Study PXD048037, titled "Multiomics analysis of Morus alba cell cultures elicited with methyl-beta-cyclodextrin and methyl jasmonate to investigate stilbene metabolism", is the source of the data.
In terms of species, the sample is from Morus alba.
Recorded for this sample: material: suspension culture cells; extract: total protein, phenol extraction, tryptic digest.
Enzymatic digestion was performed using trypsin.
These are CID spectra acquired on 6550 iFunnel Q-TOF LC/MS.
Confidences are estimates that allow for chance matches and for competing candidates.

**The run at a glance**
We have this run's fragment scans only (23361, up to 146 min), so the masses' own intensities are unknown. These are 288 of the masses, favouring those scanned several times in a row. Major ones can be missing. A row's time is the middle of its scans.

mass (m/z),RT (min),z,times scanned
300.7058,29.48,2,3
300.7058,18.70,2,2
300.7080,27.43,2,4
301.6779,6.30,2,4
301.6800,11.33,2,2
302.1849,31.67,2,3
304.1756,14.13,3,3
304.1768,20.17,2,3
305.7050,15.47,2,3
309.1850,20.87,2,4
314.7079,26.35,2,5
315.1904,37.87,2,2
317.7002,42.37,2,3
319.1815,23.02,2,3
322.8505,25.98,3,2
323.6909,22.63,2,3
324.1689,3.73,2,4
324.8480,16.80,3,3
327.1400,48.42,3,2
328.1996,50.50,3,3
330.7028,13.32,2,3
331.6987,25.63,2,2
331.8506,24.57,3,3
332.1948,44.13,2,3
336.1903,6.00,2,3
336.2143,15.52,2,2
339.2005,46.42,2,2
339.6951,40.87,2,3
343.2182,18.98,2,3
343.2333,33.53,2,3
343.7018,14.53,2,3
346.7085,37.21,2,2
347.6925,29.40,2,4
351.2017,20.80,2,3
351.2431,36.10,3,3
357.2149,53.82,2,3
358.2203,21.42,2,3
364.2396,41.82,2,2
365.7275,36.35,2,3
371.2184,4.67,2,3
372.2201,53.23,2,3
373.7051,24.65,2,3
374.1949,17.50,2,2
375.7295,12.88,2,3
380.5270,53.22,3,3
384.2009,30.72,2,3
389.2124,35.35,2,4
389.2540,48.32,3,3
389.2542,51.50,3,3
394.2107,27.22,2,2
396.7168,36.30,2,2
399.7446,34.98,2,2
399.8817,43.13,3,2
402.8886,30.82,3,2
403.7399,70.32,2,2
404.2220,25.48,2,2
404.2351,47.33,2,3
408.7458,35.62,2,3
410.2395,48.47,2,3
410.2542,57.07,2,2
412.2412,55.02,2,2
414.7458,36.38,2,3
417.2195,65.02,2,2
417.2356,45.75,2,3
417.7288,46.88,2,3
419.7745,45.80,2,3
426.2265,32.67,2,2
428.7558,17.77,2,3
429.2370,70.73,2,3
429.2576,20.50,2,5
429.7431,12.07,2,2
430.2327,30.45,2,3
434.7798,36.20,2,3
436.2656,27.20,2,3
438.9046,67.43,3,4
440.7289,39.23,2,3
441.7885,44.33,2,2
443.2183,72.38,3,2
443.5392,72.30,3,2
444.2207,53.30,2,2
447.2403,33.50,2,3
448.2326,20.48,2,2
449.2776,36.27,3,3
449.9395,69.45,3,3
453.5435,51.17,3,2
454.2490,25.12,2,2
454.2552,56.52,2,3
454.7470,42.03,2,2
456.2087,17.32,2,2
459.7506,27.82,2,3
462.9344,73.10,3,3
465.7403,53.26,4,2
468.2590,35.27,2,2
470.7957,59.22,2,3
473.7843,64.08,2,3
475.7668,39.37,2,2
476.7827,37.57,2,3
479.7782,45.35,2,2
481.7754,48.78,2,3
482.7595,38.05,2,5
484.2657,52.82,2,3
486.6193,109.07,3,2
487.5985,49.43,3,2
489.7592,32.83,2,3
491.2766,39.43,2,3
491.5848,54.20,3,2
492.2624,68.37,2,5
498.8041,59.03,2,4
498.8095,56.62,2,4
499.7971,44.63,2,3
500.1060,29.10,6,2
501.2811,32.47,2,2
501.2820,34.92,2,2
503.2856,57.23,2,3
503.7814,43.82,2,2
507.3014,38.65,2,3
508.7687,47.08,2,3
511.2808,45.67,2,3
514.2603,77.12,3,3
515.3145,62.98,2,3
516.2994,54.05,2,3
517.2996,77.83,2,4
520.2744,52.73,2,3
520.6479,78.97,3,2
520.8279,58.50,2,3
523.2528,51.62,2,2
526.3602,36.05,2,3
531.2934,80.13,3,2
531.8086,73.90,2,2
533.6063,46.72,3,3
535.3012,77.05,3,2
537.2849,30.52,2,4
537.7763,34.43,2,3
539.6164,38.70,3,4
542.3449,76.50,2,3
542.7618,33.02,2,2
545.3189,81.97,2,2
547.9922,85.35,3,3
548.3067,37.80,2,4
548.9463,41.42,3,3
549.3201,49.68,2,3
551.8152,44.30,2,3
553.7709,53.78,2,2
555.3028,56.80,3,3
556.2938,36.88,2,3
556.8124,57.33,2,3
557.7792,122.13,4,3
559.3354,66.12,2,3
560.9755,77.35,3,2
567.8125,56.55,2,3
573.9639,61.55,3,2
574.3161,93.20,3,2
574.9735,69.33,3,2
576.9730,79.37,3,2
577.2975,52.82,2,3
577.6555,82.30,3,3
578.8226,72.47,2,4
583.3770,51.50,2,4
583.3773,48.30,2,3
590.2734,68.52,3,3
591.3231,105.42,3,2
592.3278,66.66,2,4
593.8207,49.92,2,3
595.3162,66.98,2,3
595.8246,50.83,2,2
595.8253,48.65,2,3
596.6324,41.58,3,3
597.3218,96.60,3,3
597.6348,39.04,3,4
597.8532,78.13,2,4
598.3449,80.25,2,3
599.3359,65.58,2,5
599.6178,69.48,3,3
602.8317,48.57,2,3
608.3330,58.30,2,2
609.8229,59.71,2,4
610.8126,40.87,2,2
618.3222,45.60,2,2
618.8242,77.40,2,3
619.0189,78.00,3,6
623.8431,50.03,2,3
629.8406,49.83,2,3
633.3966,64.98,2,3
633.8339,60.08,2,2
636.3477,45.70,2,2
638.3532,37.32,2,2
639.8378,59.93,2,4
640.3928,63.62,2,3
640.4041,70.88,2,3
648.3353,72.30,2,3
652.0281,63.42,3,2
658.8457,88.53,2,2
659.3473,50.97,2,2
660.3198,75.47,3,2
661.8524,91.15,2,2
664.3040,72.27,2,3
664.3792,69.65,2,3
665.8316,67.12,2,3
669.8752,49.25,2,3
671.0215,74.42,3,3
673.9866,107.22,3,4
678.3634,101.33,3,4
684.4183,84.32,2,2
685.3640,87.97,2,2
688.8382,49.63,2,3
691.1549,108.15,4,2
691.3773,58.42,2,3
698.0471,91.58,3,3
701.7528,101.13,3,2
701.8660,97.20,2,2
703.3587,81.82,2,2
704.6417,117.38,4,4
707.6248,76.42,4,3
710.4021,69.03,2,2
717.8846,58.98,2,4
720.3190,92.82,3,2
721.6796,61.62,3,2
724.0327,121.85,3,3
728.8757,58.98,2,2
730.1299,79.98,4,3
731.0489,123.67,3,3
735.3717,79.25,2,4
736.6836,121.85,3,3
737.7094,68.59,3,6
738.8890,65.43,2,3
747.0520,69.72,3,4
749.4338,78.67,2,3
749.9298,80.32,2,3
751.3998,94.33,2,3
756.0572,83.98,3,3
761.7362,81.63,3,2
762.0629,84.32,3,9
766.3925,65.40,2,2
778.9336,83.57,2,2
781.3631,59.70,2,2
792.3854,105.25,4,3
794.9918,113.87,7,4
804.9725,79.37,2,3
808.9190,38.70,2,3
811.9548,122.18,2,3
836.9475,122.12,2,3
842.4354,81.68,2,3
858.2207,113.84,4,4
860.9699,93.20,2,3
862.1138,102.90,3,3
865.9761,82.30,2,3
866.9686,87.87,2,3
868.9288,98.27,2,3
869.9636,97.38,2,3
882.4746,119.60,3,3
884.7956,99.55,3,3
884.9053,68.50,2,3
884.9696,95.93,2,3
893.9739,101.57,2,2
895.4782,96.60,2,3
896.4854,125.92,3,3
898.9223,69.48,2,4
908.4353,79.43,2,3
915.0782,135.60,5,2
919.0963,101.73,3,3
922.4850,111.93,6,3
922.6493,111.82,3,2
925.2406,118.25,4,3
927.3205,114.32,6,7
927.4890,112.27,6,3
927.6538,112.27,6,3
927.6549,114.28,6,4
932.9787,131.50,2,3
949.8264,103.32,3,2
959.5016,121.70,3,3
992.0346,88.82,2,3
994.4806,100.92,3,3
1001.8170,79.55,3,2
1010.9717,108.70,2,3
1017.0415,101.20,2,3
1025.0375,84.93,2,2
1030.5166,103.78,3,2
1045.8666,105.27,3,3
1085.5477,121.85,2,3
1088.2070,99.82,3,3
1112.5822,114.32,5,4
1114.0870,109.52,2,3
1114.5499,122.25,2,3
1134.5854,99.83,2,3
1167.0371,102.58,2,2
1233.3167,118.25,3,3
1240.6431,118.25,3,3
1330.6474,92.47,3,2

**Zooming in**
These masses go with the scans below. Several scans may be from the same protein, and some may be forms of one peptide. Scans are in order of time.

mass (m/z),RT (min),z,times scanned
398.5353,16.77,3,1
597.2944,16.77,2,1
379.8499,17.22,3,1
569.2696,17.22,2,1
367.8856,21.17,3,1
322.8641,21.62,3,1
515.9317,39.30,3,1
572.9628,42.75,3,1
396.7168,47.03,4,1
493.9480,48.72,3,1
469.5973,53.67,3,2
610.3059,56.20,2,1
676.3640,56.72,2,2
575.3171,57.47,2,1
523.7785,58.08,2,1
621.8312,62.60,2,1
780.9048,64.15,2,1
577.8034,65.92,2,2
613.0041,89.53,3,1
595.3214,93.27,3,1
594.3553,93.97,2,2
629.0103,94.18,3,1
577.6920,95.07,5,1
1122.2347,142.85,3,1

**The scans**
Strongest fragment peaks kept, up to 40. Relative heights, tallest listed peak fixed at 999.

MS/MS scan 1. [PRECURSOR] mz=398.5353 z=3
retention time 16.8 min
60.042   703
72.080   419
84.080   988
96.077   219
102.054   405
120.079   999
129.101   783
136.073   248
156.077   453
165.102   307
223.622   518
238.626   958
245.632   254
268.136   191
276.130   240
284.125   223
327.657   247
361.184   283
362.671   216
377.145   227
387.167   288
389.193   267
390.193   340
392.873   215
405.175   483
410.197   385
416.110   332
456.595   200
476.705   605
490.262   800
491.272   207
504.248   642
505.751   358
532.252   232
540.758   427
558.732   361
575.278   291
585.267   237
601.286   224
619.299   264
Interpretation: FQEVAESQQK
Confidence: fairly confident, 90%
From: Ran-binding protein 1-b-like protein (L484_007590, W9RUR3, Morus notabilis)
Explained peaks: Imm-V 72.080; Imm-K-NH3 84.080; Imm-E 102.054; Imm-F 120.079; y1-H2O+ 129.101; y4++ 245.632; b2+ 276.130; b3-H2O+ 387.167; b3+ 405.175; y4+ 490.262; b4+ 504.248; b5+ 575.278; y5-H2O+ 601.286; y5+ 619.299

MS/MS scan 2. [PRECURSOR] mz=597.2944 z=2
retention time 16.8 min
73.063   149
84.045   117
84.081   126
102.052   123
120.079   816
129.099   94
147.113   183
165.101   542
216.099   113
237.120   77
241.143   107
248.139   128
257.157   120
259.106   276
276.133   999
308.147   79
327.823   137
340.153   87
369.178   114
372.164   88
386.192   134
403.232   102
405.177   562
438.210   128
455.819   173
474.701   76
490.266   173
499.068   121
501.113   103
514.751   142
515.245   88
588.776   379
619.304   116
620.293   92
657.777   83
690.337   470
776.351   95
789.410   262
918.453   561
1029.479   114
Same neutral mass as scan 1, in a different charge state and at about the same time. The peaks in common include that scan's b2+, b3+, y4+ and y5+.
Interpretation: FQEVAESQQK
Confidence: confident, 99%
From: Ran-binding protein 1-b-like protein (L484_007590, W9RUR3, Morus notabilis)
Explained peaks: Imm-E-H2O 84.045; Imm-K-NH3 84.081; Imm-F 120.079; y1+ 147.113; int. SQ 216.099; a2+ 248.139; b2-NH3+ 259.106; b2+ 276.133; y3+ 403.232; b3+ 405.177; y4+ 490.266; y9-H2O++ 514.751; y9-NH3++ 515.245; p-NH3++ 588.776; y5+ 619.304; y6+ 690.337; y7+ 789.410; y8+ 918.453; b9-H2O+ 1029.479

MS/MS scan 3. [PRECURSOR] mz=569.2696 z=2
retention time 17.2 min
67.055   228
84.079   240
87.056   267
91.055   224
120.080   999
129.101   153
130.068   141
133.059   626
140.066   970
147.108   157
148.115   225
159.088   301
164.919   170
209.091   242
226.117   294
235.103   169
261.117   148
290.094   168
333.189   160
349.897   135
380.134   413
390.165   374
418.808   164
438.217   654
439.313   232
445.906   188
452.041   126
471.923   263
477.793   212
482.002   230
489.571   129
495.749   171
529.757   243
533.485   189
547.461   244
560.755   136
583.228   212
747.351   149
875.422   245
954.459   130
Interpretation: FDKDGNQWK
Confidence: fairly confident, 90%
From: Ran-binding protein 1-b-like protein (L484_007590, W9RUR3, Morus notabilis)
Explained peaks: Imm-N 87.056; Imm-F 120.080; y1-H2O+ 129.101; y2+ 333.189; y7++ 438.217; p-NH3++ 560.755; y6+ 747.351; y7+ 875.422

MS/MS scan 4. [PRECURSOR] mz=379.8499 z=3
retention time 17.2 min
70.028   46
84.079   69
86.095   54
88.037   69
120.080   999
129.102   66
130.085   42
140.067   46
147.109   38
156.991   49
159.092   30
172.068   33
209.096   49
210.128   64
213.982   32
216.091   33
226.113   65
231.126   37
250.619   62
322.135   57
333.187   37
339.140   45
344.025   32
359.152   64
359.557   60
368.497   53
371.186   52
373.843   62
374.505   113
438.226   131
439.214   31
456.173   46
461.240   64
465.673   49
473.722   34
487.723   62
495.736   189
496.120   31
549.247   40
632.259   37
Interpretation: FDKDGNQWK
Confidence: fairly confident, 95%
From: Ran-binding protein 1-b-like protein (L484_007590, W9RUR3, Morus notabilis)
Explained peaks: Imm-F 120.080; y1-H2O+ 129.102; y1-NH3+ 130.085; Imm-W 159.092; y3++ 231.126; y2+ 333.187; p-H2O+++ 373.843; y7++ 438.226; y8++ 495.736

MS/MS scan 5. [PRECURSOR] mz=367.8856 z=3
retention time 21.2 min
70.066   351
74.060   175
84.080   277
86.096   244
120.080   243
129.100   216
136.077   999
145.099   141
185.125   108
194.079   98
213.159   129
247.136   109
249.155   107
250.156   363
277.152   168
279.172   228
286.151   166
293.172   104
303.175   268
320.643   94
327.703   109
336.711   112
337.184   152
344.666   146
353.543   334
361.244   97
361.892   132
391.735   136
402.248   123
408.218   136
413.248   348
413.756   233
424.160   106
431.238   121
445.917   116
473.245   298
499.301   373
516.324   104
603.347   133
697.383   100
Interpretation: YLKPTPVQR
Confidence: confident, 98%
From: RNA helicase (L484_007324, W9REH8, Morus notabilis)
Explained peaks: Imm-P 70.066; Imm-T 74.060; Imm-K-NH3 84.080; Imm-L/I 86.096; Imm-Y 136.077; a2+ 249.155; y4++ 250.156; b2+ 277.152; y2-NH3+ 286.151; b5-H2O++ 293.172; y2+ 303.175; y3+ 402.248; y7++ 413.248; y4+ 499.301; b5+ 603.347; y6+ 697.383

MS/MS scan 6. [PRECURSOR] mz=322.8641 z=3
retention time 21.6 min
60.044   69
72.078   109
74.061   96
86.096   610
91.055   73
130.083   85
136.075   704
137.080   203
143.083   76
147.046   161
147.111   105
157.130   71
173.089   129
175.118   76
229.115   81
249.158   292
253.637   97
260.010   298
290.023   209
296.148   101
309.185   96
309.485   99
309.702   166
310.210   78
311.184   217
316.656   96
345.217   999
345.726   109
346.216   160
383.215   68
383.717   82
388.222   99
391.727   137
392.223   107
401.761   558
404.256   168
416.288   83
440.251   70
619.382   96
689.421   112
Interpretation: ALHTQGVLK
Confidence: tentative, 50%
Lower-ranked matches: YIATITKR as its M+1 isotope [doubtful, 10%]; something else [tentative, 40%]
From: Methylthioribose-1-phosphate isomerase (L484_027414, W9QSI1, Morus notabilis), if the peptide is right
Explained peaks (top candidate): Imm-V 72.078; y1++ 74.061; Imm-L/I 86.096; y1+ 147.111; b6-NH3++ 296.148; y7-NH3++ 383.215; y7++ 391.727; y4+ 416.288

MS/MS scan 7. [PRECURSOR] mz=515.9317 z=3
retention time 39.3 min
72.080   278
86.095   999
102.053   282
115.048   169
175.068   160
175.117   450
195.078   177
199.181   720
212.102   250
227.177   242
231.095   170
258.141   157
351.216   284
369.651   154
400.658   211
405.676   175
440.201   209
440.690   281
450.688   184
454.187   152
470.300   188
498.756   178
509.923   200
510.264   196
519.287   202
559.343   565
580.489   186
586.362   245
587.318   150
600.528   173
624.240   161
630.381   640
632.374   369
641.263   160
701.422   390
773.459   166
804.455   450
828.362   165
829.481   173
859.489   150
Interpretation: EENKDASAAAGLLEK
Confidence: fairly confident, 90%
From: Ran-binding protein 1-b-like protein (L484_007590, W9RUR3, Morus notabilis)
Explained peaks: Imm-L/I 86.095; a1+ 102.053; a2+ 231.095; y2-H2O+ 258.141; y7++ 351.216; p-H2O+++ 509.923; p-NH3+++ 510.264; y5+ 559.343; y12++ 587.318; y6+ 630.381; y7+ 701.422; y9+ 859.489

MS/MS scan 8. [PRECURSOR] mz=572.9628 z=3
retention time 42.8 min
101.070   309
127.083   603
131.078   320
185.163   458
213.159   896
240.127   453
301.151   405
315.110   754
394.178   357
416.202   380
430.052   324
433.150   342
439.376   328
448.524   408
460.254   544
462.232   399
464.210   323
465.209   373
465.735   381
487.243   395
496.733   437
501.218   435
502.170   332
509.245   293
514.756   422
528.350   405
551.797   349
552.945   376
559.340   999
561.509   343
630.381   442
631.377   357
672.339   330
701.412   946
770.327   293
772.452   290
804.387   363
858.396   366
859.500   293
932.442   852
Relative to scan 7, the neutral mass is about 171.09 Da heavier. The peaks in common include scan 7's y5+, y6+, y7+ and y9+.
Interpretation: K[+43.0058]EENKDASAAAGLLEK
Confidence: leaning, 70%
Lower-ranked matches: KEENK[+43.0058]DASAAAGLLEK [doubtful, 15%]; [+43.0058]-KEENKDASAAAGLLEK [doubtful, 5%]
From: Ran-binding protein 1-b-like protein (L484_007590, W9RUR3, Morus notabilis)
Explained peaks (top candidate): b2+ 301.151; b6++ 394.178; b8-H2O++ 464.210; y5+ 559.340; y6+ 630.381; b5+ 672.339; y7+ 701.412; b6-NH3+ 770.327; y8+ 772.452; b7+ 858.396; y9+ 859.500

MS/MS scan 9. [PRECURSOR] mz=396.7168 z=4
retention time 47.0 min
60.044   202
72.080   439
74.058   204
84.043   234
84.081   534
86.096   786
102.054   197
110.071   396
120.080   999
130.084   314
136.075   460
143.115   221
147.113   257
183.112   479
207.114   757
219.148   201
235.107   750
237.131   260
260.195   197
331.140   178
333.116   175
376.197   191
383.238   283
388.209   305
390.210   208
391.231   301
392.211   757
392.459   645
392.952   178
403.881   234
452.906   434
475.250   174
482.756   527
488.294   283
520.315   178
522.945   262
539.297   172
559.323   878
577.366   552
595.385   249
Interpretation: QVFHQYGELVHVK
Confidence: fairly confident, 95%
From: Polyadenylate-binding protein RBP45B (L484_012860, W9RQX1, Morus notabilis)
Explained peaks: Imm-V 72.080; Imm-E-H2O 84.043; Imm-K-NH3 84.081; Imm-L/I 86.096; Imm-E 102.054; Imm-H 110.071; Imm-F 120.080; y1-NH3+ 130.084; Imm-Y 136.075; y1+ 147.113; y3+ 383.238; y7++ 391.231; p-H2O++++ 392.211; p-NH3++++ 392.459; y10+++ 403.881; y11+++ 452.906; y5+ 595.385

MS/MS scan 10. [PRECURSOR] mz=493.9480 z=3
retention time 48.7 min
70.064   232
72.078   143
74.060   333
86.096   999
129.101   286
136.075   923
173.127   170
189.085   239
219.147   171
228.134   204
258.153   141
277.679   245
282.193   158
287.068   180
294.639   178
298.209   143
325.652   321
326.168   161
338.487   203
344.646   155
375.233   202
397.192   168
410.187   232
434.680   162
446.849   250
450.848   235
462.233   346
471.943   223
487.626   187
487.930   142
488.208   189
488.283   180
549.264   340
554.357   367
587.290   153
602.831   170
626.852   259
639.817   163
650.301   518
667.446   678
Interpretation: KGAAILLYTSGETR
Confidence: fairly confident, 90%
From: DEAD-box ATP-dependent RNA helicase 53 (L484_017721, W9T057, Morus notabilis)
Explained peaks: Imm-T 74.060; Imm-L/I 86.096; Imm-Y 136.075; int. TS 189.085; y2-H2O+ 258.153; int. AIL 298.209; y4+ 462.233; y5+ 549.264; b6+ 554.357; b12++ 602.831; y6+ 650.301; b7+ 667.446

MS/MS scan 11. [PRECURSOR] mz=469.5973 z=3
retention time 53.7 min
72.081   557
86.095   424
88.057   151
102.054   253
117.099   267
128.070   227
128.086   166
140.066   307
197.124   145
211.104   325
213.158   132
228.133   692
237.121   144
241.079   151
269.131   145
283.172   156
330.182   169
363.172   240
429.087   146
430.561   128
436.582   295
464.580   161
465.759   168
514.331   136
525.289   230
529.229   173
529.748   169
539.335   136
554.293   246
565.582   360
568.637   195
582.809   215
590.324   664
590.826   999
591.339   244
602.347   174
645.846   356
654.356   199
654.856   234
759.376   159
Interpretation: VQIEEGNVLHIR
Confidence: tentative, 60%
Lower-ranked matches: something else [tentative, 40%]
From: SHSP domain-containing protein (L484_005024, W9RRW7, Morus notabilis), if the peptide is right
Explained peaks: Imm-V 72.081; Imm-L/I 86.095; Imm-E 102.054; b2-NH3+ 211.104; b2+ 228.133; y10++ 590.324; y11-NH3++ 645.846; y11++ 654.356; y11++ M+1 654.856

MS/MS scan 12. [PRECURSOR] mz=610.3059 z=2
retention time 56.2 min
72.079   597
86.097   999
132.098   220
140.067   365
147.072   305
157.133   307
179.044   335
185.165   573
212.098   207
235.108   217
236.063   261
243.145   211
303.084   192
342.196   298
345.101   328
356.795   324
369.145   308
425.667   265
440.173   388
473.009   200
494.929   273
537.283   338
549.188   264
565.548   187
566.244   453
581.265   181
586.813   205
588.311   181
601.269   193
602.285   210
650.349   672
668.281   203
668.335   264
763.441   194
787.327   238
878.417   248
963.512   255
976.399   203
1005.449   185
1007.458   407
Interpretation: VLEAQIMMER
Confidence: fairly confident, 85%
Lower-ranked matches: something else [doubtful, 15%]
From: Glycine-rich RNA-binding, abscisic acid-inducible protein (L484_017027, W9RWS5, Morus notabilis)
Explained peaks: Imm-V 72.079; Imm-L/I 86.097; a2+ 185.165; b3+ 342.196; y4+ 566.244; y7+ 878.417; y8+ 1007.458

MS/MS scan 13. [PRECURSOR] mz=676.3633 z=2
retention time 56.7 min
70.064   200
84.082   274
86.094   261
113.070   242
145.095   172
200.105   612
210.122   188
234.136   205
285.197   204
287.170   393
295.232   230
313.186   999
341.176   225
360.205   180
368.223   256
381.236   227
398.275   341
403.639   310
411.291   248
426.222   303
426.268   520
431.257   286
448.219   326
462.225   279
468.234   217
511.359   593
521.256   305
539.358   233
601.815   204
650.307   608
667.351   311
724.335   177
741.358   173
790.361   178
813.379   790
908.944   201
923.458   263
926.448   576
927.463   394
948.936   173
Interpretation: GAAILLYTSGETR
Confidence: confident, 99%
From: DEAD-box ATP-dependent RNA helicase 53 (L484_017721, W9T057, Morus notabilis)
Explained peaks: Imm-L/I 86.094; b3+ 200.105; b4+ 313.186; a5+ 398.275; b5+ 426.268; y4+ 462.225; a6+ 511.359; b6+ 539.358; y6+ 650.307; p-H2O++ 667.351; y7+ 813.379; y8+ 926.448

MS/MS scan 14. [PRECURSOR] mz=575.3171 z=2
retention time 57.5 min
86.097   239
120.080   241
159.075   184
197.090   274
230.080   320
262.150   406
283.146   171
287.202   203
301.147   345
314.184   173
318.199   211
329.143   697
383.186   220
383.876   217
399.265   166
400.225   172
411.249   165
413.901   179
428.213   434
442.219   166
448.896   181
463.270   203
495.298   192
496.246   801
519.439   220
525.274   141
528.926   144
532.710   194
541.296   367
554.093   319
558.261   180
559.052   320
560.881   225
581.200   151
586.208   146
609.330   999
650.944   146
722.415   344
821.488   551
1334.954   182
Interpretation: GGDVVLLYASR
Confidence: confident, 99%
From: Peptidase S9 prolyl oligopeptidase catalytic domain-containing protein (L484_027290, W9QJY9, Morus notabilis)
Explained peaks: Imm-L/I 86.097; int. AS 159.075; b3+ 230.080; y2+ 262.150; a4+ 301.147; b4+ 329.143; y7++ 411.249; b5+ 428.213; y4+ 496.246; b6+ 541.296; y5+ 609.330; y6+ 722.415; y7+ 821.488

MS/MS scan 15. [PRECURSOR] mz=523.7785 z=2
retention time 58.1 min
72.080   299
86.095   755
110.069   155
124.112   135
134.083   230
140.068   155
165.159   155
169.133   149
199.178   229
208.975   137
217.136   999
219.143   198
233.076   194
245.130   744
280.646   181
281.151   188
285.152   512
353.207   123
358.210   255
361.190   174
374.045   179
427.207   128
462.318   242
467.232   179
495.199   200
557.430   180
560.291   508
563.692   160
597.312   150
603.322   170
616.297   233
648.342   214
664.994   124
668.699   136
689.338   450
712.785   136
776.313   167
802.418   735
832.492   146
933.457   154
Interpretation: LMIEQAWR
Confidence: fairly confident, 95%
From: Trihelix transcription factor GT-3b (L484_022721, W9SMK5, Morus notabilis)
Explained peaks: Imm-L/I 86.095; a2+ 217.136; b2+ 245.130; y4++ 280.646; b3+ 358.210; y7++ 467.232; y4+ 560.291; b5-H2O+ 597.312; y5+ 689.338; y6+ 802.418; y7+ 933.457

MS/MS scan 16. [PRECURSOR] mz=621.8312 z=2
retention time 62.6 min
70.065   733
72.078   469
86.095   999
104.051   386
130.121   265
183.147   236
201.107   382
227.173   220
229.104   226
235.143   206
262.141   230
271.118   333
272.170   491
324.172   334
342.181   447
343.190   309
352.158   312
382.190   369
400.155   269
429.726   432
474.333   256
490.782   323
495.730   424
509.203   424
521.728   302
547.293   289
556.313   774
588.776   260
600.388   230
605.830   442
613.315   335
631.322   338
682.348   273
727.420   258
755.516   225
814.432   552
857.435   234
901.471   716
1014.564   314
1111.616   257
Interpretation: MPISSDLLNPR
Confidence: confident, 99%
From: a variant or close relative of UDP-glucose 4,6-dehydratase (L484_017509, W9QTL2, Morus notabilis)
Explained peaks: Imm-P 70.065; Imm-L/I 86.095; Imm-M 104.051; a2+ 201.107; b2+ 229.104; y2+ 272.170; b3-H2O+ 324.172; b3+ 342.181; y10++ 556.313; p-NH3++ 613.315; y6+ 727.420; y7+ 814.432; b8+ 857.435; y8+ 901.471; y9+ 1014.564; y10+ 1111.616

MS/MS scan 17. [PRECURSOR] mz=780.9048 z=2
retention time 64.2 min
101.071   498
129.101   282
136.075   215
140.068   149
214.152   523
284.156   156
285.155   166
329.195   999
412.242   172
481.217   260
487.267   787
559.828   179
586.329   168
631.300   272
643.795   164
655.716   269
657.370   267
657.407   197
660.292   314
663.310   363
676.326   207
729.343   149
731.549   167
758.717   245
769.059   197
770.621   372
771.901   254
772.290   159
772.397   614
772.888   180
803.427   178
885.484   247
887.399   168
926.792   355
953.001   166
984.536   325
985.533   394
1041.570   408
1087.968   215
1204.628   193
Interpretation: QLDYGVDIAVGTPGR
Confidence: fairly confident, 95%
From: DEAD-box ATP-dependent RNA helicase 53 (L484_017721, W9T057, Morus notabilis)
Explained peaks: a1+ 101.071; Imm-Y 136.075; a2+ 214.152; y3+ 329.195; y5+ 487.267; y6+ 586.329; y7+ 657.370; b6+ 676.326; p-H2O++ 771.901; p-NH3++ 772.397; y9+ 885.484; b8-NH3+ 887.399; y10+ 984.536; y10+ M+1 985.533; y11+ 1041.570; y12+ 1204.628

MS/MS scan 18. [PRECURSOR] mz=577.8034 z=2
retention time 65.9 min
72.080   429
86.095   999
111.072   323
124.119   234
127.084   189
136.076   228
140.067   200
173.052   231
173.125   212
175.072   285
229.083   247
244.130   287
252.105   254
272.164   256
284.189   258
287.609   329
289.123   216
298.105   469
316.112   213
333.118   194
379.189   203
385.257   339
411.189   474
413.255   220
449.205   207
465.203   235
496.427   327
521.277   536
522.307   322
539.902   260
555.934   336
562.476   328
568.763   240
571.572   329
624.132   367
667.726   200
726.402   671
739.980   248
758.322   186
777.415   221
Interpretation: [+42.0106]-ADSIFGHPLR
Confidence: confident, 99%
From: SHSP domain-containing protein (L484_005024, W9RRW7, Morus notabilis)
Explained peaks: Imm-L/I 86.095; b2+ 229.083; b3-H2O+ 298.105; b3+ 316.112; y3+ 385.257; b4-H2O+ 411.189; y9++ 521.277; y4+ 522.307; y6+ 726.402

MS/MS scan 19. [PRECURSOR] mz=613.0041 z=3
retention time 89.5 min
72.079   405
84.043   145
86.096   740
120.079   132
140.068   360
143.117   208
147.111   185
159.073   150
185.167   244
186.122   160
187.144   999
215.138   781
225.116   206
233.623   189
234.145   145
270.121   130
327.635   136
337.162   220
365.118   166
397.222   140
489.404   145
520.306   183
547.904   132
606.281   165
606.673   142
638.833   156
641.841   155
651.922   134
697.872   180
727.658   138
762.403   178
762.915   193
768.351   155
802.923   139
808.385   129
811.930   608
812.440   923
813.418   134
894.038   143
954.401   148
Interpretation: none found

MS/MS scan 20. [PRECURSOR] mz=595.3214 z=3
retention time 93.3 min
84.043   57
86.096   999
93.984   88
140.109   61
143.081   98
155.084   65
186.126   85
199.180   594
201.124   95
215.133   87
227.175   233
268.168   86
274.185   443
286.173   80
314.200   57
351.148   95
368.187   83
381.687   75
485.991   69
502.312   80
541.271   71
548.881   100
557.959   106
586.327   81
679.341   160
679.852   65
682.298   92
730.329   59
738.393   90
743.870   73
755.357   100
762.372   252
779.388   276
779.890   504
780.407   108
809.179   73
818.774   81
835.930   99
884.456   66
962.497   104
Interpretation: none found

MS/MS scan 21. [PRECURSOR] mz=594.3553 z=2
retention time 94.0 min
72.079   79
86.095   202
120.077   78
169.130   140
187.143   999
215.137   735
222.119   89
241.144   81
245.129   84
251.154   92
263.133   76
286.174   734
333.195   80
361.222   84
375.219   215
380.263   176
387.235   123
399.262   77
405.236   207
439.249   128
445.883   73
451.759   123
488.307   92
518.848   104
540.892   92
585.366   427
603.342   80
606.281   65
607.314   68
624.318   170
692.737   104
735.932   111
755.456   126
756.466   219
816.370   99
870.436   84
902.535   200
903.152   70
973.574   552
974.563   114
Interpretation: TLAFGIPILDK
Confidence: confident, 99%
From: DEAD-box ATP-dependent RNA helicase 53 (L484_017721, W9T057, Morus notabilis)
Explained peaks: Imm-L/I 86.095; Imm-F 120.077; a2+ 187.143; b2+ 215.137; b3+ 286.174; y3+ 375.219; int. PILD 439.249; y8++ 451.759; y4+ 488.307; y5+ 585.366; b6+ 603.342; y7+ 755.456; y8+ 902.535; y9+ 973.574

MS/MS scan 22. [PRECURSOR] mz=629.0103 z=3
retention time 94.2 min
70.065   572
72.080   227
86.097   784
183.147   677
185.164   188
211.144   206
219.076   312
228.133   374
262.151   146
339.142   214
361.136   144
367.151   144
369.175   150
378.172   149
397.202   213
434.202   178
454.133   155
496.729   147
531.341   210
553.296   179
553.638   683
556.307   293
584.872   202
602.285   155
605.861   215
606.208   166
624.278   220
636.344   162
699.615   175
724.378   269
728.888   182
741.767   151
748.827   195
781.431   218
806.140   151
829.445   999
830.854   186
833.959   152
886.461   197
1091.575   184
Interpretation: INPLADIGIDFDAINRK
Confidence: fairly confident, 90%
From: ENTH domain-containing protein (L484_024722, W9R4X1, Morus notabilis)
Explained peaks: Imm-P 70.065; Imm-L/I 86.097; b2+ 228.133; y15+++ 553.296; y13++ 724.378; y15++ 829.445; y16++ 886.461; y9+ 1091.575

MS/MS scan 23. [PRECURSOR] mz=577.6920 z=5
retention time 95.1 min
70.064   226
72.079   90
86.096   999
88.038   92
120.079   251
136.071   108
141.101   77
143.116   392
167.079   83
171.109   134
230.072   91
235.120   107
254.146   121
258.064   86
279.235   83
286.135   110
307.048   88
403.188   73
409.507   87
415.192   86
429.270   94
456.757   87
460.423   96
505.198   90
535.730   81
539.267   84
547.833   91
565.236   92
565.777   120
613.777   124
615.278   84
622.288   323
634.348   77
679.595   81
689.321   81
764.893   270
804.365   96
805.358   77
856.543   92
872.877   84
Interpretation: GLDIPHVAHVINFDLPNDIDDYVHR
Confidence: tentative, 60%
Lower-ranked matches: something else [tentative, 40%]
From: RNA helicase (L484_007324, W9REH8, Morus notabilis), if the peptide is right
Explained peaks: Imm-P 70.064; Imm-V 72.079; Imm-L/I 86.096; Imm-D 88.038; Imm-F 120.079; a2+ 143.116; b2+ 171.109; b3+ 286.135; y10+++ 415.192; y9-NH3++ 565.236; y10-NH3++ 613.777; y10++ 622.288; y5+ 689.321; b14++ 764.893; y6+ 804.365

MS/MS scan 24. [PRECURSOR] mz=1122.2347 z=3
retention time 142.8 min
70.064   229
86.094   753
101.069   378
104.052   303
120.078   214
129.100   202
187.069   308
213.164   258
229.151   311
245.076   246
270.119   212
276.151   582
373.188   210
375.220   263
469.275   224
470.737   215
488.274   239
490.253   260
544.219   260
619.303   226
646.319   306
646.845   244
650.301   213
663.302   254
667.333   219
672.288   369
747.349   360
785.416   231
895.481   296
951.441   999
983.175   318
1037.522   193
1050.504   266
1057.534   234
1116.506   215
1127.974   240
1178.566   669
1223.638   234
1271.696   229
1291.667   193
Interpretation: GALNLSEVQFLVLDEADQMLQVGFQEDVEK
Confidence: fairly confident, 90%
From: DEAD-box ATP-dependent RNA helicase 53 (L484_017721, W9T057, Morus notabilis)
Explained peaks: Imm-L/I 86.094; Imm-M 104.052; Imm-F 120.078; y1-H2O+ 129.100; int. AD 187.069; int. DE 245.076; y2+ 276.151; int. QML 373.188; y3+ 375.220; b5+ 469.275; y4+ 490.253; y5+ 619.303; y11++ 646.319; b7-H2O+ 667.333; y6+ 747.349; y8+ 951.441; y9+ 1050.504; y10+ 1178.566; b12+ 1271.696; y11+ 1291.667

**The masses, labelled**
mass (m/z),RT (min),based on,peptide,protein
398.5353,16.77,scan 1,FQEVAESQQK,Ran-binding protein 1-b-like protein (W9RUR3)
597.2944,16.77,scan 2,FQEVAESQQK,Ran-binding protein 1-b-like protein (W9RUR3)
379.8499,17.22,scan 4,FDKDGNQWK,Ran-binding protein 1-b-like protein (W9RUR3)
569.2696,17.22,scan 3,FDKDGNQWK,Ran-binding protein 1-b-like protein (W9RUR3)
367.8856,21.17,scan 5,YLKPTPVQR,RNA helicase (W9REH8)
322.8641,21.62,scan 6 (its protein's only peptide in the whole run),ALHTQGVLK (uncertain),"Methylthioribose-1-phosphate isomerase (W9QSI1), if the peptide is right (rests on one peptide)"
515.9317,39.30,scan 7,EENKDASAAAGLLEK,Ran-binding protein 1-b-like protein (W9RUR3)
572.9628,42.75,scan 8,K[+43.0058]EENKDASAAAGLLEK (site uncertain),Ran-binding protein 1-b-like protein (W9RUR3)
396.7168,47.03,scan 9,QVFHQYGELVHVK,Polyadenylate-binding protein RBP45B (W9RQX1)
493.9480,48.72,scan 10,KGAAILLYTSGETR,DEAD-box ATP-dependent RNA helicase 53 (W9T057)
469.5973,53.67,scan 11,VQIEEGNVLHIR (uncertain),"SHSP domain-containing protein (W9RRW7), if the peptide is right"
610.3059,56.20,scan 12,VLEAQIMMER,"Glycine-rich RNA-binding, abscisic acid-inducible protein (W9RWS5)"
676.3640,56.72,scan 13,GAAILLYTSGETR,DEAD-box ATP-dependent RNA helicase 53 (W9T057)
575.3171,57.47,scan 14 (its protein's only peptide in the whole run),GGDVVLLYASR,Peptidase S9 prolyl oligopeptidase catalytic domain-containing protein (W9QJY9) (rests on one peptide)
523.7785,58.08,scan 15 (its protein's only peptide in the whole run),LMIEQAWR,Trihelix transcription factor GT-3b (W9SMK5) (rests on one peptide)
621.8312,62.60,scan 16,MPISSDLLNPR,"a variant or close relative of UDP-glucose 4,6-dehydratase (W9QTL2)"
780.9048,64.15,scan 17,QLDYGVDIAVGTPGR,DEAD-box ATP-dependent RNA helicase 53 (W9T057)
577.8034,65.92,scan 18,[+42.0106]-ADSIFGHPLR,SHSP domain-containing protein (W9RRW7)
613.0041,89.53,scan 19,unlabelled,-
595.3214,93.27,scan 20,unlabelled,-
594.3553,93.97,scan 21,TLAFGIPILDK,DEAD-box ATP-dependent RNA helicase 53 (W9T057)
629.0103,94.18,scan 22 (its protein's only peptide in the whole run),INPLADIGIDFDAINRK,ENTH domain-containing protein (W9R4X1) (rests on one peptide)
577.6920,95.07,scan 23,GLDIPHVAHVINFDLPNDIDDYVHR (uncertain),"RNA helicase (W9REH8), if the peptide is right"
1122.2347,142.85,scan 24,GALNLSEVQFLVLDEADQMLQVGFQEDVEK,DEAD-box ATP-dependent RNA helicase 53 (W9T057)

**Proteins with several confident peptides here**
- Scans 1, 2, 3, 4, 7 and 8: 4 peptides of Ran-binding protein 1-b-like protein (L484_007590, W9RUR3, Morus notabilis). These scans cover residues 57-65 and 151-176 of its 222 residues.
- Scans 10, 13, 17, 21 and 24: 5 peptides of DEAD-box ATP-dependent RNA helicase 53 (L484_017721, W9T057, Morus notabilis). These scans cover residues 153-163, 220-234, 242-271 and 443-456 of its 702 residues.